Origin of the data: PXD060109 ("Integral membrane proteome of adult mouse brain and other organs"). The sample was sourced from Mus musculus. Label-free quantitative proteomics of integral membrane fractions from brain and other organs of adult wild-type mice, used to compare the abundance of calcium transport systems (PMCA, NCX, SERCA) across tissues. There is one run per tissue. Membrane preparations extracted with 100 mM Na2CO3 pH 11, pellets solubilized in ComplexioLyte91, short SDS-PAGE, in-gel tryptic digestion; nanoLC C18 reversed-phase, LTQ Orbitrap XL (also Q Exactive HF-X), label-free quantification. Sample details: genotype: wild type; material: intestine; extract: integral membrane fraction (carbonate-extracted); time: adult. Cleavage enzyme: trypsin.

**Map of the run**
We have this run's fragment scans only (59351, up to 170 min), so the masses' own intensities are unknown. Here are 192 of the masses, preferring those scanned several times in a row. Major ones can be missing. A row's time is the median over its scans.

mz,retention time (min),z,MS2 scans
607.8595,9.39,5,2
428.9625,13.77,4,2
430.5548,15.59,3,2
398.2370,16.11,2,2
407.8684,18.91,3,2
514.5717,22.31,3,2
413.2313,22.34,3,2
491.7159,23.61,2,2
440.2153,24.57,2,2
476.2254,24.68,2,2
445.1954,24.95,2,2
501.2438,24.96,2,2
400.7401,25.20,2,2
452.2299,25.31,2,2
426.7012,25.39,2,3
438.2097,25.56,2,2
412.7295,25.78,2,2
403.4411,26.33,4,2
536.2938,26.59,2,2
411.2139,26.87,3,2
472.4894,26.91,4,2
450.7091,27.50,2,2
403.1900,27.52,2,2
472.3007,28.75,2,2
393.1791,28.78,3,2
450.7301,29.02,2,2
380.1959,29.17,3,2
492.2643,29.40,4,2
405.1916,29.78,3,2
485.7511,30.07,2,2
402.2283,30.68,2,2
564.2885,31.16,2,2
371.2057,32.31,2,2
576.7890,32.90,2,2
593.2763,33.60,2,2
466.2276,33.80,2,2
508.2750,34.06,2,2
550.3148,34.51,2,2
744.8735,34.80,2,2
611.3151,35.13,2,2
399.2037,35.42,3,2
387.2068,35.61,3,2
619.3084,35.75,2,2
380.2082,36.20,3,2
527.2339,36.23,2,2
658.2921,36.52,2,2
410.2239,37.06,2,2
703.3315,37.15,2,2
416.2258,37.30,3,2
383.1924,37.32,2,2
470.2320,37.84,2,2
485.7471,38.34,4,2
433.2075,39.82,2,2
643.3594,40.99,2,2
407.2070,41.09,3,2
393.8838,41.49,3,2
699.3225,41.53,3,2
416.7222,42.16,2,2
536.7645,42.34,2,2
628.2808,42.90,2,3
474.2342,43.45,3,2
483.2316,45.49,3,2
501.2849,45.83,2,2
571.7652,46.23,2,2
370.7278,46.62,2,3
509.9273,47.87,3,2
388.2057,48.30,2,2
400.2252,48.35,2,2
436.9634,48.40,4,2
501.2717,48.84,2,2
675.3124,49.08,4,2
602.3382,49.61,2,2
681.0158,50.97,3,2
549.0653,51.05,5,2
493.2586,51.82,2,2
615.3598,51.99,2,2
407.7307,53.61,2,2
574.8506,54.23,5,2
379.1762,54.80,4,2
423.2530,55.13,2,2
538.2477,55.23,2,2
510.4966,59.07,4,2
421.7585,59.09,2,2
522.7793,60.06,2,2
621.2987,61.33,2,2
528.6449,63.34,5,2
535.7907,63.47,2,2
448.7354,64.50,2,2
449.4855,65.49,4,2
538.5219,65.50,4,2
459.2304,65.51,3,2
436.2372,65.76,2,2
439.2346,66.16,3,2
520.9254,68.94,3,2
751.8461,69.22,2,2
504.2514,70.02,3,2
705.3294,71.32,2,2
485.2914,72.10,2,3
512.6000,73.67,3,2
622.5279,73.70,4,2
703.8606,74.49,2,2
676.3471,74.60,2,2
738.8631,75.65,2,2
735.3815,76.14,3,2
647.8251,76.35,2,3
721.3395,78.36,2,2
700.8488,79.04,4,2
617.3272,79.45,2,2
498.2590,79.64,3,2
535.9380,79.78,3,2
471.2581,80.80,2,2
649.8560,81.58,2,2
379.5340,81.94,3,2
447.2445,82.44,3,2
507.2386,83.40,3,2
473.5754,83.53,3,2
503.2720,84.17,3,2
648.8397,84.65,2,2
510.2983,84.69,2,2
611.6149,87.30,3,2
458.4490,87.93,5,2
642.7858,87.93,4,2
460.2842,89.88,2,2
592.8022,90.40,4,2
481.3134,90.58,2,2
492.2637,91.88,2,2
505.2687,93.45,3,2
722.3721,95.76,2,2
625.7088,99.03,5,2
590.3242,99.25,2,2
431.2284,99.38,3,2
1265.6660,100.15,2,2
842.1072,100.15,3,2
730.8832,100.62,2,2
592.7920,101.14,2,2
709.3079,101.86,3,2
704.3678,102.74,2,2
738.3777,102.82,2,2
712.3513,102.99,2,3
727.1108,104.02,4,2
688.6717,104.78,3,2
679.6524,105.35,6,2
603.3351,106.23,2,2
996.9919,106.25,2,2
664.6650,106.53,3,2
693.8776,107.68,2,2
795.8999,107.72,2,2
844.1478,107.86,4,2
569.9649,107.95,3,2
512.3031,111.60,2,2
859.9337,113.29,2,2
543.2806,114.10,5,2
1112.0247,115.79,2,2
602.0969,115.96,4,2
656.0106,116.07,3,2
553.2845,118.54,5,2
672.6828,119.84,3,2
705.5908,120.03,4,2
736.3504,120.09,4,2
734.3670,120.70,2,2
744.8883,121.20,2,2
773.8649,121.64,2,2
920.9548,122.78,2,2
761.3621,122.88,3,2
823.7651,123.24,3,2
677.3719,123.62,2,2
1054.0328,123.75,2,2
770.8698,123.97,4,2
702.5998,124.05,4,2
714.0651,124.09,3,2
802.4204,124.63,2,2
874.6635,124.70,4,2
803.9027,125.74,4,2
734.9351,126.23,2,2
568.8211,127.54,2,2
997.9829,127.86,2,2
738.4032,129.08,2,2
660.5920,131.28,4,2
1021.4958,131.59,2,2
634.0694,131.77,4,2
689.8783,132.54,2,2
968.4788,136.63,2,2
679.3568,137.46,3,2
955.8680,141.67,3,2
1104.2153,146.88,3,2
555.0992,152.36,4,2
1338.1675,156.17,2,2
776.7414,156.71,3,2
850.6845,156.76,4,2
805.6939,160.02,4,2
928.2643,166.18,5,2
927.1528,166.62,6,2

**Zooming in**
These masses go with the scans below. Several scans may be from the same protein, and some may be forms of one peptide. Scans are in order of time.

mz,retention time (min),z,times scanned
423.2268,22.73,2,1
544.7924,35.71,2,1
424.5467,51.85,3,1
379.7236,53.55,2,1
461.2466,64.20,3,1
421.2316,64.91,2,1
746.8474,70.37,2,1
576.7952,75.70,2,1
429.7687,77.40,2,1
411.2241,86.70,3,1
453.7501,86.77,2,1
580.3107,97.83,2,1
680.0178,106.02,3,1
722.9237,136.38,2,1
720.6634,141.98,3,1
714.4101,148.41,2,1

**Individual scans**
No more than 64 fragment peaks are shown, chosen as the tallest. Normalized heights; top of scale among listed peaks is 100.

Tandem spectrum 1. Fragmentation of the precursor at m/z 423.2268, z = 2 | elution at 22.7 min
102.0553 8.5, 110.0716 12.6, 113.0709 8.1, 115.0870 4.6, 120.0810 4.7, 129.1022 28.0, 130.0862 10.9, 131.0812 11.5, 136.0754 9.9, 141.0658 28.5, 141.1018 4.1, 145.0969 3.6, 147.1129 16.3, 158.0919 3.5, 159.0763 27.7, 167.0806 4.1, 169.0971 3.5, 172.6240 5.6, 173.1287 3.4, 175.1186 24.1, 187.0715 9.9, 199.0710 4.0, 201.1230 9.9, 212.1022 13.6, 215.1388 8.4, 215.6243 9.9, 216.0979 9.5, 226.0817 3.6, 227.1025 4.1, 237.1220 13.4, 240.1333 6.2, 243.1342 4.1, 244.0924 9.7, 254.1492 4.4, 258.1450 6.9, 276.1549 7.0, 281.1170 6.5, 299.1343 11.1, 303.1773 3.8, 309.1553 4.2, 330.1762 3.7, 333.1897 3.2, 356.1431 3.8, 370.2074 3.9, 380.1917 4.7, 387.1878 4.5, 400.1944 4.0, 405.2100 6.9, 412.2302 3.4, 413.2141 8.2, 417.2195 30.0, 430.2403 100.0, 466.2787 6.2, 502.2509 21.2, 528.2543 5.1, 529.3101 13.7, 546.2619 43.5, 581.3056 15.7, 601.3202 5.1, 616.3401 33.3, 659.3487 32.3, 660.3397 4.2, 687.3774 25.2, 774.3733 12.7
Best candidate: GTASVPASR (confidence 99%)
Peaks accounted for: 131.0812 is a2; 141.0658 is b2-H2O; 141.1018 is internal PA-CO; 158.0919 is y1-NH3; 159.0763 is b2; 169.0971 is internal PA; 175.1186 is y1; 212.1022 is b3-H2O; 215.6243 is y4(2+); 240.1333 is internal ASV-H2O; 258.1450 is internal ASV; 299.1343 is b4-H2O; 333.1897 is y3; 412.2302 is y4-H2O; 413.2141 is y4-NH3; 430.2403 is y4; 529.3101 is y5; 616.3401 is y6; 687.3774 is y7

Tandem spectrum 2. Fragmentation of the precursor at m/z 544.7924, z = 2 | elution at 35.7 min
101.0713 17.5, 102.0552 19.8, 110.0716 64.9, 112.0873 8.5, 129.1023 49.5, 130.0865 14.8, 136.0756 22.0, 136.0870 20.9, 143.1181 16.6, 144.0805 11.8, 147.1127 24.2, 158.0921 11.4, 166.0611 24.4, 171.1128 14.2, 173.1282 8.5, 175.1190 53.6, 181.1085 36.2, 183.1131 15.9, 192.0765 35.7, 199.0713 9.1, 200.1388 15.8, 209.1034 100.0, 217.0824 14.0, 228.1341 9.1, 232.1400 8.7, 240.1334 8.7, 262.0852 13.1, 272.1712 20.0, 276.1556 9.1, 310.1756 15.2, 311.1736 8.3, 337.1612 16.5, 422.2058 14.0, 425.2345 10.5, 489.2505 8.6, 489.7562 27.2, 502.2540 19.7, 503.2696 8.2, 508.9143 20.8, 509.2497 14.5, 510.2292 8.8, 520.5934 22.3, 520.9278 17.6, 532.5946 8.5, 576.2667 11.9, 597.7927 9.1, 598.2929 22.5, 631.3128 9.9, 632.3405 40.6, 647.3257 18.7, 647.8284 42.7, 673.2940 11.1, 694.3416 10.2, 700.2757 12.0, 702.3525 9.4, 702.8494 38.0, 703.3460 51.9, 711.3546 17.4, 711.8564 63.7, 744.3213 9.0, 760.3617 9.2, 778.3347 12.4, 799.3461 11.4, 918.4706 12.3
Best candidate: VAGTQPITC[+71.0371]K (confidence 40%); or other (confidence 60%)
Peaks accounted for: 101.0713 is imm Q; 129.1023 is y1-H2O; 130.0865 is y1-NH3; 143.1181 is a2; 147.1127 is y1; 171.1128 is b2; 200.1388 is a3; 228.1341 is b3; 311.1736 is b4-H2O; 422.2058 is y3; 632.3405 is y5; 918.4706 is y8

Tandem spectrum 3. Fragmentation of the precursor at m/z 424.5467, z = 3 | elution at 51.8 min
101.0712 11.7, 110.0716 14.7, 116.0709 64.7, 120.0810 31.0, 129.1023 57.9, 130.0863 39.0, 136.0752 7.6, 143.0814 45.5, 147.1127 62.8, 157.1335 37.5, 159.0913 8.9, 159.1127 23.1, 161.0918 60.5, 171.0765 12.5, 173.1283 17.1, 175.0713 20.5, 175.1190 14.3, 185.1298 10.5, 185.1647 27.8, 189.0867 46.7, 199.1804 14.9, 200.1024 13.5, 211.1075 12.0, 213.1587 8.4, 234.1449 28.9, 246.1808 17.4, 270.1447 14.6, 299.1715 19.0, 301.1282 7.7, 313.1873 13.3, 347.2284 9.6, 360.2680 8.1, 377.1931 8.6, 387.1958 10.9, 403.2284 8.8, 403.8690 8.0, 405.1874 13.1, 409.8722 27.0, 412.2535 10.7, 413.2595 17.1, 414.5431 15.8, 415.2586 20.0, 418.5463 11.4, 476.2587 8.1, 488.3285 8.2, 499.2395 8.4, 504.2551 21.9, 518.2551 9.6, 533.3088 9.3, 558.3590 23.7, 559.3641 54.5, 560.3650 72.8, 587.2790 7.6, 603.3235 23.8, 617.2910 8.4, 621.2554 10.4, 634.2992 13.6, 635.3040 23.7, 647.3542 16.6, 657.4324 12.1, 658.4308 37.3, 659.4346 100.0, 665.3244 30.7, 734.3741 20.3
Best candidate: unidentified

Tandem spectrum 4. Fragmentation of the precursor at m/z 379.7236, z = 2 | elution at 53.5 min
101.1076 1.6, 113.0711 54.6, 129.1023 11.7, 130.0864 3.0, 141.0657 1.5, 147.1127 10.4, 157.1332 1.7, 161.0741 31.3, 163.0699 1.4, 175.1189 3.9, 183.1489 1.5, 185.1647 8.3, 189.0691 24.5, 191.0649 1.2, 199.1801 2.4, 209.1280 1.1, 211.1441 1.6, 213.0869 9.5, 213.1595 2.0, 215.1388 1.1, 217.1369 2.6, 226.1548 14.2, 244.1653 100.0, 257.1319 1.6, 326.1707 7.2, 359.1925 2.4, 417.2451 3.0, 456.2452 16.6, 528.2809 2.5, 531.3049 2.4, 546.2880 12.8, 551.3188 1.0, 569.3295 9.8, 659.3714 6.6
Best candidate: VIADNVK (confidence 55%); or VIENVGK (confidence 10%); or other (confidence 35%)
The evidence is split between these peptides.
Fragments explained for the leading candidate: 101.1076 is imm K; 129.1023 is y1-H2O; 130.0864 is y1-NH3; 147.1127 is y1; 185.1647 is a2; 213.1595 is b2; 528.2809 is y5-H2O; 546.2880 is y5; 659.3714 is y6

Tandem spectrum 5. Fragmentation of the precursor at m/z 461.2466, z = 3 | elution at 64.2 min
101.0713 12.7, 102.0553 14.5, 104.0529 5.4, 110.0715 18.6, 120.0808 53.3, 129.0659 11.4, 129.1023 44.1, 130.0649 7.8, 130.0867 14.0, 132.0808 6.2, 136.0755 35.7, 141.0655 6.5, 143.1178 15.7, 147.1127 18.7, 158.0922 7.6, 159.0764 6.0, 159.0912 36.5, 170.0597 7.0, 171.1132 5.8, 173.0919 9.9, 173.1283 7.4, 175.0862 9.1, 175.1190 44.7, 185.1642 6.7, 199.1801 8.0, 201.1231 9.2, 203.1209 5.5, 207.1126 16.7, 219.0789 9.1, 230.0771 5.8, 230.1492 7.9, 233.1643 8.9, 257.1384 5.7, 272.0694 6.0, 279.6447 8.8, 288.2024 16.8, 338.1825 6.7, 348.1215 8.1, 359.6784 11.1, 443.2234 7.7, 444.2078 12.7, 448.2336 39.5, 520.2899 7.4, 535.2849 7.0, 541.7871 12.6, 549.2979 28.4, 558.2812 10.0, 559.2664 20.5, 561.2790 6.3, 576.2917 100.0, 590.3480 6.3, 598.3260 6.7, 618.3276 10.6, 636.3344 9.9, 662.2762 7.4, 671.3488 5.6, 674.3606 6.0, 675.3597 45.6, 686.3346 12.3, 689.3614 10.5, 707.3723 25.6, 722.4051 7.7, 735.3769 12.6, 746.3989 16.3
Best candidate: TKGFTTAVQC[+57.0215]LR (confidence 99%)
Peaks accounted for: 101.0713 is imm Q; 120.0808 is imm F; 143.1178 is internal AV-CO; 158.0922 is y1-NH3; 171.1132 is internal AV; 173.0919 is internal TA; 175.1190 is y1; 230.1492 is b2; 288.2024 is y2; 338.1825 is y5(2+); 448.2336 is y3; 535.2849 is b5; 558.2812 is y4-H2O; 559.2664 is y4-NH3; 576.2917 is y4; 618.3276 is b6-H2O; 636.3344 is b6; 675.3597 is y5; 689.3614 is b7-H2O; 707.3723 is b7; 746.3989 is y6

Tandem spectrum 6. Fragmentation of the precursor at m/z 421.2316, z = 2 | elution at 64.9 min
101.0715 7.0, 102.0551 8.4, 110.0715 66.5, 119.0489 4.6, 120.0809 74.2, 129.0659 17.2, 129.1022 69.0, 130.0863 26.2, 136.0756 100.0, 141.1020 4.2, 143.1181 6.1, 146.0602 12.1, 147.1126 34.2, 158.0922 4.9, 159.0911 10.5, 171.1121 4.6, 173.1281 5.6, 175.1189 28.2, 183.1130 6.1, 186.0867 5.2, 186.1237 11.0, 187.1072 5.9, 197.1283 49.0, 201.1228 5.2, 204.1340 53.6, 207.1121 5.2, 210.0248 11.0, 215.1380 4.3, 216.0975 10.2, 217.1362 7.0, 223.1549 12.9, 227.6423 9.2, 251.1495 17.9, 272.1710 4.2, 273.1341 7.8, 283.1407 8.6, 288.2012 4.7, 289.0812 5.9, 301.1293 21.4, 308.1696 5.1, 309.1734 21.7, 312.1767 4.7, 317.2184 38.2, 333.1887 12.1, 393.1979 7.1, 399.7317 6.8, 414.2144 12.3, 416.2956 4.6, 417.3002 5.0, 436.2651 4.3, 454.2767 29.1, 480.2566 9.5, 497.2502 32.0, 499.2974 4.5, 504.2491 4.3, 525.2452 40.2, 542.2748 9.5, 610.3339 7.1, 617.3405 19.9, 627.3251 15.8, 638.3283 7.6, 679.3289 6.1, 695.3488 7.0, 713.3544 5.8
Best candidate: [-17.0265]-QIYHIGK (confidence 99%)
Peaks accounted for: 101.0715 is imm Q; 110.0715 is imm H; 129.1022 is y1-H2O; 130.0863 is y1-NH3; 136.0756 is imm Y; 143.1181 is internal IG-CO; 147.1126 is y1; 171.1121 is internal IG; 186.1237 is y2-H2O; 187.1072 is y2-NH3; 197.1283 is a2; 204.1340 is y2; 207.1121 is b2-H2O; 223.1549 is internal HI-CO; 227.6423 is y4(2+); 251.1495 is internal HI; 273.1341 is internal YH-CO; 301.1293 is internal YH; 308.1696 is internal HIG; 309.1734 is y5(2+); 317.2184 is y3; 414.2144 is internal IYH; 436.2651 is y4-H2O; 454.2767 is y4; 497.2502 is a4; 525.2452 is b4; 610.3339 is a5; 617.3405 is y5; 638.3283 is b5; 695.3488 is b6

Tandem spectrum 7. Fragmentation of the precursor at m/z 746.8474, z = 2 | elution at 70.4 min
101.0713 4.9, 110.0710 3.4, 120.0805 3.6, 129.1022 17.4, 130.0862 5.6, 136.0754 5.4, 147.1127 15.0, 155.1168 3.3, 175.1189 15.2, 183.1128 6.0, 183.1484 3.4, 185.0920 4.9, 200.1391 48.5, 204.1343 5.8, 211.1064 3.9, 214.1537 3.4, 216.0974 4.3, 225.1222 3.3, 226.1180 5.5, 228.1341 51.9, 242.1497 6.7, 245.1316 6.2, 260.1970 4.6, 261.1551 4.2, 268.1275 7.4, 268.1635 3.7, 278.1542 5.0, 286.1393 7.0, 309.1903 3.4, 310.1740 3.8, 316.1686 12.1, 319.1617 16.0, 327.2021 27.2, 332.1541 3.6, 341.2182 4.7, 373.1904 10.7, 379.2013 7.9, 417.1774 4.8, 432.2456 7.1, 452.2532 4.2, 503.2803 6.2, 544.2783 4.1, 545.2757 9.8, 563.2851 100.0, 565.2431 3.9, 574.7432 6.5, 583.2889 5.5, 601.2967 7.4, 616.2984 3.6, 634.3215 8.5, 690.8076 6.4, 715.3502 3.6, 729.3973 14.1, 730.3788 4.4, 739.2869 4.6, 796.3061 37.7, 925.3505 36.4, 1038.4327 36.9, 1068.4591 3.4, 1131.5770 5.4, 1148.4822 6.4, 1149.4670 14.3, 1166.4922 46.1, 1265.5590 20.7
Best candidate: NLVQLEGC[+71.0371]C[+57.0215]TER (confidence 90%)
Peaks accounted for: 101.0713 is imm Q; 175.1189 is y1; 200.1391 is a2; 211.1064 is b2-NH3; 214.1537 is internal QL-CO; 228.1341 is b2; 242.1497 is internal QL; 309.1903 is b3-H2O; 310.1740 is b3-NH3; 327.2021 is b3; 341.2182 is internal LVQ; 565.2431 is y4; 574.7432 is y9-H2O(2+); 739.2869 is y5; 796.3061 is y6; 925.3505 is y7; 1038.4327 is y8; 1148.4822 is y9-H2O; 1149.4670 is y9-NH3; 1166.4922 is y9; 1265.5590 is y10

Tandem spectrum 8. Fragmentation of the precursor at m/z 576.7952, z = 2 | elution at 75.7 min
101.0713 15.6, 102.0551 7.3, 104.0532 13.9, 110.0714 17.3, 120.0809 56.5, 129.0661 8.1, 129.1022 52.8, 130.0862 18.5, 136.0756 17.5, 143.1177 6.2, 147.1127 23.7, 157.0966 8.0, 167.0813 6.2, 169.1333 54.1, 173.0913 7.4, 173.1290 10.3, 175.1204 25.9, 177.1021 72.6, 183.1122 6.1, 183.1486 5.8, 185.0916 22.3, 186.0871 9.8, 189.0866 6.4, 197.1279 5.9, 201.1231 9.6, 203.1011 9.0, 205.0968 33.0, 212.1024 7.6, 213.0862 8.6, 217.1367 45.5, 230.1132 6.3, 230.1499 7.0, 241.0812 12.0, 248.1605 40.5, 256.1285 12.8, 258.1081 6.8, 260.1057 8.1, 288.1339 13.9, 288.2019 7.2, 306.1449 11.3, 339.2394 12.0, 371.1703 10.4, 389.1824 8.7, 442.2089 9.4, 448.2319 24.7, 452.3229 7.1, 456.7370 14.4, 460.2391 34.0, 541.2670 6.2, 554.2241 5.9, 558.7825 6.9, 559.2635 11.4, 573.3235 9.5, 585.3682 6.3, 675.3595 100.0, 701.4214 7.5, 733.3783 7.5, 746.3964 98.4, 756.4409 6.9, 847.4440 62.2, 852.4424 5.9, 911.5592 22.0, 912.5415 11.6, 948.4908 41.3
Relative to scan 5, the neutral mass is about 229.14 Da lighter. Shared peaks include that scan's y1, y2, y3, y5 and y6. Shifted by that mass: that scan's b5 to 306.1449 (b3 here).
Best candidate: GFTTAVQC[+57.0215]LR (confidence 99%)
Peaks accounted for: 101.0713 is imm Q; 120.0809 is imm F; 173.0913 is internal TA; 175.1204 is y1; 177.1021 is a2; 185.0916 is internal TT-H2O; 203.1011 is internal TT; 205.0968 is b2; 288.1339 is b3-H2O; 288.2019 is y2; 306.1449 is b3; 389.1824 is b4-H2O; 448.2319 is y3; 559.2635 is y4-NH3; 675.3595 is y5; 746.3964 is y6; 847.4440 is y7; 948.4908 is y8
Probably co-isolated: IMQEEGQPLKLPDTK [z=3] - 147.1127 is y1; 248.1605 is y2; 460.2391 is y4; 573.3235 is y5; 701.4214 is y6; 911.5592 is y8

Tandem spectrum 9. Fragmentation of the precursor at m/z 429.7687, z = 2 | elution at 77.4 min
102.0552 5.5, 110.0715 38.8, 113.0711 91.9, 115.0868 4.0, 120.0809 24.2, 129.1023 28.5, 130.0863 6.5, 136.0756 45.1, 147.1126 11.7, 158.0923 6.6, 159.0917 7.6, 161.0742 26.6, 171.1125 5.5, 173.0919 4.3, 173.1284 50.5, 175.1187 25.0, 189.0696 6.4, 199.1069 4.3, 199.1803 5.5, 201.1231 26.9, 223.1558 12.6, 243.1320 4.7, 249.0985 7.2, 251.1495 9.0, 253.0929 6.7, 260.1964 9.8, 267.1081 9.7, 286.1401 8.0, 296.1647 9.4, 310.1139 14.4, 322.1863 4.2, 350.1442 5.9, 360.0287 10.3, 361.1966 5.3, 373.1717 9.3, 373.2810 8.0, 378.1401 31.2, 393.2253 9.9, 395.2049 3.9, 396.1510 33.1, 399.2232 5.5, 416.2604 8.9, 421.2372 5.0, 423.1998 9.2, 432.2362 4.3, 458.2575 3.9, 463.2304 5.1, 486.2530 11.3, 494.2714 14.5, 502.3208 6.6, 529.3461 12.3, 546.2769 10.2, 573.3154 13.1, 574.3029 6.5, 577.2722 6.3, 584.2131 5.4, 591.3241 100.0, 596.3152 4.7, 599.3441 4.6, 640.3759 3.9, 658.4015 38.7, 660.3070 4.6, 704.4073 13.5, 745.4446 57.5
Best candidate: ISGVELLK (confidence 99%)
Peaks accounted for: 102.0552 is imm E; 129.1023 is y1-H2O; 130.0863 is y1-NH3; 147.1126 is y1; 173.1284 is a2; 201.1231 is b2; 260.1964 is y2; 286.1401 is internal GVE; 373.1717 is internal SGVE; 373.2810 is y3; 399.2232 is internal GVEL; 458.2575 is a5; 486.2530 is b5; 502.3208 is y4; 599.3441 is b6; 745.4446 is y7

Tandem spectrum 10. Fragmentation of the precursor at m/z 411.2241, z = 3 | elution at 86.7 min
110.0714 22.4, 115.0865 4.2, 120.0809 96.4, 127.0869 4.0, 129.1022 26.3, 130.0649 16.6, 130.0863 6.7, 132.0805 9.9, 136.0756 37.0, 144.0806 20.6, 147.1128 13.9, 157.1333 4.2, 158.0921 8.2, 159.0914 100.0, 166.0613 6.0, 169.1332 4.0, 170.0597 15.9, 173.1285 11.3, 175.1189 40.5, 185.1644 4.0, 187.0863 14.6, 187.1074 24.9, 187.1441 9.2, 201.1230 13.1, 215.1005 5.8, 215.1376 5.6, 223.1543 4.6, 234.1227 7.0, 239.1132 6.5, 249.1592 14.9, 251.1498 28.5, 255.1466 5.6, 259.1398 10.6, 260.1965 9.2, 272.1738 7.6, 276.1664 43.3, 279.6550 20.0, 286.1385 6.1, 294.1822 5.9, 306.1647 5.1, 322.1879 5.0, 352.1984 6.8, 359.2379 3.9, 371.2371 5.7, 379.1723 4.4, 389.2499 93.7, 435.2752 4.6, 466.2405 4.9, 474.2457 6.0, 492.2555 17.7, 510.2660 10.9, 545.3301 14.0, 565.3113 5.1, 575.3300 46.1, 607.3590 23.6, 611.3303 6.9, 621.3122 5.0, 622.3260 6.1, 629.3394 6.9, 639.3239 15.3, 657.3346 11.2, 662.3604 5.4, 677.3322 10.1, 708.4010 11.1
Best candidate: LHTGTFWLTR (confidence 99%)
Peaks accounted for: 110.0714 is imm H; 120.0809 is imm F; 158.0921 is y1-NH3; 159.0914 is imm W; 175.1189 is y1; 187.1441 is internal LT-CO; 215.1376 is internal LT; 223.1543 is a2; 239.1132 is internal HT; 251.1498 is b2; 259.1398 is y2-NH3; 276.1664 is y2; 279.6550 is y4-NH3(2+); 352.1984 is b3; 371.2371 is y3-H2O; 389.2499 is y3; 492.2555 is b5-H2O; 510.2660 is b5; 575.3300 is y4; 629.3394 is a6; 639.3239 is b6-H2O; 657.3346 is b6

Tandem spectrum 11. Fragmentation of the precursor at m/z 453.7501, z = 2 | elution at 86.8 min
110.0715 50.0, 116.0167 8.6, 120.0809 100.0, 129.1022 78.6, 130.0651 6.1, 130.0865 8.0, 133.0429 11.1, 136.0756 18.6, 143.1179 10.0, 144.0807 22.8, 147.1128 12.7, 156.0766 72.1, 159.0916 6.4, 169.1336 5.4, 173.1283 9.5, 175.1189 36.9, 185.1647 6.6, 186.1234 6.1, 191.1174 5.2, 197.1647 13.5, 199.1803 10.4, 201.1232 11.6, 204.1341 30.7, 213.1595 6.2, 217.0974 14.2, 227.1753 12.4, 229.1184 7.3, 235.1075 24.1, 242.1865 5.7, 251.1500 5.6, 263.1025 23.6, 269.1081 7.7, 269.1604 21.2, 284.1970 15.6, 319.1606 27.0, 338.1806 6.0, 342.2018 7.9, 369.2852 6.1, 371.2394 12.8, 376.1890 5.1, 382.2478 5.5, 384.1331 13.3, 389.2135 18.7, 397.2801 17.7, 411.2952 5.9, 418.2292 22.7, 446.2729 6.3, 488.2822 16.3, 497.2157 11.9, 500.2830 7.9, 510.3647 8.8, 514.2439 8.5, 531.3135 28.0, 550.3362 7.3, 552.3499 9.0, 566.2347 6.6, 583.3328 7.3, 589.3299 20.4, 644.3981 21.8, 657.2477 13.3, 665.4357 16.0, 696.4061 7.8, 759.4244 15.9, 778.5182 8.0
Best candidate: FDILVDGK (confidence 99%)
Peaks accounted for: 120.0809 is imm F; 129.1022 is y1-H2O; 130.0865 is y1-NH3; 147.1128 is y1; 186.1234 is y2-H2O; 204.1341 is y2; 235.1075 is a2; 263.1025 is b2; 319.1606 is y3; 342.2018 is internal DIL; 376.1890 is b3; 418.2292 is y4; 531.3135 is y5; 644.3981 is y6; 759.4244 is y7
Probably co-isolated: HMDLC[+57.0215]LTVVDR [z=3] - 175.1189 is y1; 269.1081 is b2; 384.1331 is b3; 389.2135 is y3; 488.2822 is y4; 497.2157 is b4; 589.3299 is y5; 657.2477 is b5

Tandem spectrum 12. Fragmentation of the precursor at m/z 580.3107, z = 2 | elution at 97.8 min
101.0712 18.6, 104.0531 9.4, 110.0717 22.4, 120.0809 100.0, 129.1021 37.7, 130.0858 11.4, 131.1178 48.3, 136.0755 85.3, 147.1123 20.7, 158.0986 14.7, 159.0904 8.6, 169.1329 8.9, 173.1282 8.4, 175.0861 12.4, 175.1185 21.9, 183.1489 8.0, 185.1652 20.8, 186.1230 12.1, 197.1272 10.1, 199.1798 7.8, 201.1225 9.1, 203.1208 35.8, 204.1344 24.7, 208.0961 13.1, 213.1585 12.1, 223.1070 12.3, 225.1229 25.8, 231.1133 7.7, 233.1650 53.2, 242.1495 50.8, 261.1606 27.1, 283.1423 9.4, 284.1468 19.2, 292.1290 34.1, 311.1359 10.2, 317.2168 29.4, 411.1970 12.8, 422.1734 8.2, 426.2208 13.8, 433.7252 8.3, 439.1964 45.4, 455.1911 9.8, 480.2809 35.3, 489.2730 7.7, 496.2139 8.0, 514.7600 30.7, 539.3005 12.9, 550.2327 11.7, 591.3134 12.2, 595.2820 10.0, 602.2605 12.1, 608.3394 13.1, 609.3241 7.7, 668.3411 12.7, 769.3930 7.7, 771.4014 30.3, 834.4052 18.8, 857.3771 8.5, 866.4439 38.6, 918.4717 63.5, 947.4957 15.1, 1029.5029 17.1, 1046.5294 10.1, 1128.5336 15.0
Best candidate: IQFYQYLGK (confidence 99%)
Peaks accounted for: 101.0712 is imm Q; 120.0809 is imm F; 129.1021 is y1-H2O; 130.0858 is y1-NH3; 136.0755 is imm Y; 147.1123 is y1; 186.1230 is y2-H2O; 204.1344 is y2; 225.1229 is b2-NH3; 242.1495 is b2; 317.2168 is y3; 439.1964 is internal QFY; 455.1911 is internal YQY; 480.2809 is y4; 591.3134 is y5-NH3; 602.2605 is internal FYQY; 608.3394 is y5; 771.4014 is y6; 918.4717 is y7; 1029.5029 is y8-NH3; 1046.5294 is y8

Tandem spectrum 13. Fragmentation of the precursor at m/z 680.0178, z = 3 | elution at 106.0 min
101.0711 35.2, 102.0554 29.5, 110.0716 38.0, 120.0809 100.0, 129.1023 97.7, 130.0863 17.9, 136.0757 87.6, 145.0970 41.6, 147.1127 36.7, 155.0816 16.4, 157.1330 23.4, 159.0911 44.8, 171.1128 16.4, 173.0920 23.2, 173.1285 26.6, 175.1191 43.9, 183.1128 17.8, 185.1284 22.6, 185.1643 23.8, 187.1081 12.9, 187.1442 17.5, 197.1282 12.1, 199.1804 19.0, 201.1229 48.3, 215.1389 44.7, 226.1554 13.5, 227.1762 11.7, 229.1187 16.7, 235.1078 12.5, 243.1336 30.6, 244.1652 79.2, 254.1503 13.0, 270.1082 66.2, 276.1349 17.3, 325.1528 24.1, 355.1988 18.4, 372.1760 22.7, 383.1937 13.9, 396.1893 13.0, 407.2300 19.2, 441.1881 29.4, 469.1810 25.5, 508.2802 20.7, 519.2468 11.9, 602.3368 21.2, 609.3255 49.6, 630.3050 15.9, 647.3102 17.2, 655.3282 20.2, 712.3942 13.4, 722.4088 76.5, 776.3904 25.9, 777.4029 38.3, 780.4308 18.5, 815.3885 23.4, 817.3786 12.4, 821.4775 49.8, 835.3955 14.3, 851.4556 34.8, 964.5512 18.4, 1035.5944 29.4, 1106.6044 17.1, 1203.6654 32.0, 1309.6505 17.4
Best candidate: IEEFQSTPGDIVITTYPK (confidence 99%)
Peaks accounted for: 101.0711 is imm Q; 102.0554 is imm E; 120.0809 is imm F; 129.1023 is y1-H2O; 130.0863 is y1-NH3; 136.0757 is imm Y; 147.1127 is y1; 155.0816 is internal PG; 201.1229 is internal DI-CO; 215.1389 is a2; 226.1554 is y2-H2O; 229.1187 is internal DI; 243.1336 is b2; 244.1652 is y2; 270.1082 is internal PGD; 276.1349 is internal FQ; 372.1760 is b3; 383.1937 is internal PGDI; 407.2300 is y3; 508.2802 is y4; 519.2468 is b4; 602.3368 is y11(2+); 609.3255 is y5; 647.3102 is b5; 722.4088 is y6; 817.3786 is b7-H2O; 821.4775 is y7; 835.3955 is b7; 1106.6044 is y10; 1203.6654 is y11

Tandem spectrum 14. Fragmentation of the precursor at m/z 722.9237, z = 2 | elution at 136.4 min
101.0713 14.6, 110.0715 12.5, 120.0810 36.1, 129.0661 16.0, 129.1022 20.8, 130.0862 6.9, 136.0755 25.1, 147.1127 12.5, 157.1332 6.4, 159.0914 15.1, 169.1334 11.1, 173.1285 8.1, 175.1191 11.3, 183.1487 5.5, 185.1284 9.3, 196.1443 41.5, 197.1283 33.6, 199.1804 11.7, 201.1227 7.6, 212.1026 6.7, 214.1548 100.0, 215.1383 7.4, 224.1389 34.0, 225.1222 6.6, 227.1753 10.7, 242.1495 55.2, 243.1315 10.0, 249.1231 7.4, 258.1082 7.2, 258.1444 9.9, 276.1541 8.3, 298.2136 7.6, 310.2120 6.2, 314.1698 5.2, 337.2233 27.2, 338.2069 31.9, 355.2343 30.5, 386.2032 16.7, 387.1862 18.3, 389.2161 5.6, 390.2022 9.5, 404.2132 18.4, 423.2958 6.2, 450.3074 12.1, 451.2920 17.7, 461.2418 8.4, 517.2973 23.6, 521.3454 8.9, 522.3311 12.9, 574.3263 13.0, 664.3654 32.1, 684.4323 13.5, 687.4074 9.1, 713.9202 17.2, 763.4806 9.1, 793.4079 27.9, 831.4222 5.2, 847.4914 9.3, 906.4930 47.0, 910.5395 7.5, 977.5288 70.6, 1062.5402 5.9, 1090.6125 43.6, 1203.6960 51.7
Best candidate: QILLALEFLQEK (confidence 99%)
Peaks accounted for: 101.0713 is a1; 120.0810 is imm F; 129.1022 is y1-H2O; 130.0862 is y1-NH3; 147.1127 is y1; 157.1332 is internal LA-CO; 185.1284 is internal LA; 199.1804 is internal IL-CO; 214.1548 is a2; 215.1383 is internal LE-CO; 224.1389 is b2-H2O; 225.1222 is b2-NH3; 227.1753 is internal IL; 242.1495 is b2; 243.1315 is internal LE; 258.1082 is internal QE; 258.1444 is y2-H2O; 276.1541 is y2; 298.2136 is internal LLA; 314.1698 is internal ALE; 337.2233 is b3-H2O; 338.2069 is b3-NH3; 355.2343 is b3; 386.2032 is y3-H2O; 387.1862 is y3-NH3; 389.2161 is internal FLQ; 390.2022 is internal LEF; 404.2132 is y3; 450.3074 is b4-H2O; 451.2920 is b4-NH3; 461.2418 is internal ALEF; 517.2973 is y4; 521.3454 is b5-H2O; 522.3311 is b5-NH3; 664.3654 is y5; 713.9202 is prec-H2O(2+); 793.4079 is y6; 906.4930 is y7; 910.5395 is b8-H2O; 977.5288 is y8; 1090.6125 is y9; 1203.6960 is y10

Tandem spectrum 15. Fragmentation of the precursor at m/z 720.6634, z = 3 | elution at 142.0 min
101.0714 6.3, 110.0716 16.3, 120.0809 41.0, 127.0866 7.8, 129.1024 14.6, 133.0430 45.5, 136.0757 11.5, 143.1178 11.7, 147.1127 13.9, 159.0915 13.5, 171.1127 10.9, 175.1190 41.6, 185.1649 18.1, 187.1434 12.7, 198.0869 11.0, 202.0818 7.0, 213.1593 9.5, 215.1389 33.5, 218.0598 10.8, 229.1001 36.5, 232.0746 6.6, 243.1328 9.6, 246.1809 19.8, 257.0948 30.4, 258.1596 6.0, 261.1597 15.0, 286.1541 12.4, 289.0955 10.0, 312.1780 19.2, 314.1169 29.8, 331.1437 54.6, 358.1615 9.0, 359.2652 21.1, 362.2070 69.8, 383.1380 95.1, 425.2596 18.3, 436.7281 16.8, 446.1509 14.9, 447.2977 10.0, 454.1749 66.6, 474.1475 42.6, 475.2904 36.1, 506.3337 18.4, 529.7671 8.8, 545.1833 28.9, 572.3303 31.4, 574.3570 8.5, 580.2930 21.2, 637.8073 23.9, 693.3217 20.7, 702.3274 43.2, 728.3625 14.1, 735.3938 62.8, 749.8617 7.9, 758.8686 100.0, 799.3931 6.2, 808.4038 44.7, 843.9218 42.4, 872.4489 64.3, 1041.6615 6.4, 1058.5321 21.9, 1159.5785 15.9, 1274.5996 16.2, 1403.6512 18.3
Best candidate: C[+39.9949]LGC[+57.0215]AVIEDTWHYFLHR (confidence 75%); or other (confidence 25%)
Peaks accounted for: 110.0716 is imm H; 120.0809 is imm F; 133.0430 is imm C(cam); 136.0757 is imm Y; 143.1178 is internal LG-CO; 159.0915 is imm W; 171.1127 is internal LG; 175.1190 is y1; 185.1649 is internal VI-CO; 213.1593 is internal VI; 215.1389 is internal IE-CO; 218.0598 is internal GC[+57.0215]; 229.1001 is a2; 232.0746 is internal C[+57.0215]A; 243.1328 is internal IE; 257.0948 is b2; 261.1597 is internal FL; 289.0955 is internal GC[+57.0215]A; 312.1780 is y2; 314.1169 is b3; 331.1437 is internal LGC[+57.0215]; 358.1615 is internal IED; 425.2596 is y3; 436.7281 is y6(2+); 446.1509 is a4; 474.1475 is b4; 529.7671 is y7(2+); 545.1833 is b5; 572.3303 is y4; 580.2930 is y8(2+); 637.8073 is y9(2+); 693.3217 is y10-H2O(2+); 702.3274 is y10(2+); 735.3938 is y5; 749.8617 is y11-H2O(2+); 758.8686 is y11(2+); 799.3931 is y12-H2O(2+); 808.4038 is y12(2+); 843.9218 is y13(2+); 872.4489 is y6; 1058.5321 is y7; 1159.5785 is y8; 1274.5996 is y9; 1403.6512 is y10

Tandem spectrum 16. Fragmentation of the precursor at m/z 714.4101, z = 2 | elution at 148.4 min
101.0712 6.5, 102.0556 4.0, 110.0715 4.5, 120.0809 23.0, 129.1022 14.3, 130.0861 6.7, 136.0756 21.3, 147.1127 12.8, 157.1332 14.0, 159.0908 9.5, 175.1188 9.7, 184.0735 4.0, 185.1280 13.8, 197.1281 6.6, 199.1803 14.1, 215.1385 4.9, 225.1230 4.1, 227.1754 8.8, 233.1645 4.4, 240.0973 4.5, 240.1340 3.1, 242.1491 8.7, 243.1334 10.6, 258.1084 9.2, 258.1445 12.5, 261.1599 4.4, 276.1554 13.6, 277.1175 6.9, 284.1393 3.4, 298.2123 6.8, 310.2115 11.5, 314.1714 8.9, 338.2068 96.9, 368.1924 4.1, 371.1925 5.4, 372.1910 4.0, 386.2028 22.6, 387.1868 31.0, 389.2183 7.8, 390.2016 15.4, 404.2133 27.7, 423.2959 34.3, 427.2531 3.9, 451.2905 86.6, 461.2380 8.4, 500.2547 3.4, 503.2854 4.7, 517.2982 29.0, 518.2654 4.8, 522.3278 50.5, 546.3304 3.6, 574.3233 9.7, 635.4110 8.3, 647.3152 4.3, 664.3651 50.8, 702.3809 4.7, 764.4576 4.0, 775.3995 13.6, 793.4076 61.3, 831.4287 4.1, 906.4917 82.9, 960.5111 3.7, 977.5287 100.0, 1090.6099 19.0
Against scan 14, this peptide measures about 17.03 Da lighter. The peaks in common include that scan's y2, y3, y4, y5, y6, y7, y8 and y9. Shifted by that mass: scan 14's b2 to 225.1230, b3 to 338.2068.
Best candidate: [-17.0265]-QILLALEFLQEK (confidence 99%)
Peaks accounted for: 101.0712 is imm Q; 102.0556 is imm E; 120.0809 is imm F; 129.1022 is y1-H2O; 130.0861 is y1-NH3; 147.1127 is y1; 157.1332 is internal LA-CO; 185.1280 is internal LA; 197.1281 is a2; 199.1803 is internal IL-CO; 215.1385 is internal LE-CO; 225.1230 is b2; 227.1754 is internal IL; 233.1645 is internal FL-CO; 240.0973 is internal QE-H2O; 242.1491 is internal LQ; 243.1334 is internal LE; 258.1084 is internal QE; 258.1445 is y2-H2O; 261.1599 is internal FL; 276.1554 is y2; 277.1175 is internal EF; 298.2123 is internal LLA; 310.2115 is a3; 314.1714 is internal ALE; 338.2068 is b3; 371.1925 is internal LQE; 372.1910 is internal LEF-H2O; 386.2028 is y3-H2O; 387.1868 is y3-NH3; 389.2183 is internal FLQ; 390.2016 is internal LEF; 404.2133 is y3; 423.2959 is a4; 427.2531 is internal LALE; 451.2905 is b4; 461.2380 is internal ALEF; 503.2854 is internal LEFL; 517.2982 is y4; 522.3278 is b5; 635.4110 is b6; 664.3651 is y5; 764.4576 is b7; 775.3995 is y6-H2O; 793.4076 is y6; 906.4917 is y7; 960.5111 is y8-NH3; 977.5287 is y8; 1090.6099 is y9

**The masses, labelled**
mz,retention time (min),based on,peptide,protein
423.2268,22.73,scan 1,GTASVPASR,Styk1
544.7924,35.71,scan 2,VAGTQPITC[+71.0371]K (only a guess),"Mylk, if the peptide is right"
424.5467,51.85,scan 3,unassigned,-
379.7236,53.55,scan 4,VIADNVK (uncertain),-
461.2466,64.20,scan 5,TKGFTTAVQC[+57.0215]LR,Agpat3
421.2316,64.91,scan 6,[-17.0265]-QIYHIGK,Styk1
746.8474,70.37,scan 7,NLVQLEGC[+71.0371]C[+57.0215]TER,Styk1
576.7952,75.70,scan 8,GFTTAVQC[+57.0215]LR,Agpat3
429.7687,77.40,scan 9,ISGVELLK,Sult1b1
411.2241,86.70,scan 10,LHTGTFWLTR,Lmf1
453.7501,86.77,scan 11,FDILVDGK,P2rx1
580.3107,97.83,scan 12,IQFYQYLGK,Styk1
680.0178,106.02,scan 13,IEEFQSTPGDIVITTYPK,Sult1b1
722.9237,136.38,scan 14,QILLALEFLQEK,Styk1
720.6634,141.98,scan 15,C[+39.9949]LGC[+57.0215]AVIEDTWHYFLHR (uncertain),"Msmo1, if the peptide is right"
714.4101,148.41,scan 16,[-17.0265]-QILLALEFLQEK,Styk1

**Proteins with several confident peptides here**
- Scans 1, 6, 7, 12, 14 and 16: 5 peptides of Tyrosine-protein kinase STYK1 (Styk1, Q6J9G1). These scans cover residues 67-75, 170-178, 181-192 and 232-250 of its 429 residues.
- Scans 5 and 8: 2 peptides of 1-acyl-sn-glycerol-3-phosphate acyltransferase gamma (Agpat3, Q9D517). These scans cover residues 208-219 of its 376 residues.
- Scans 9 and 13: 2 peptides of Sulfotransferase 1B1 (Sult1b1, Q9QWG7). These scans cover residues 31-48 and 91-98 of its 299 residues.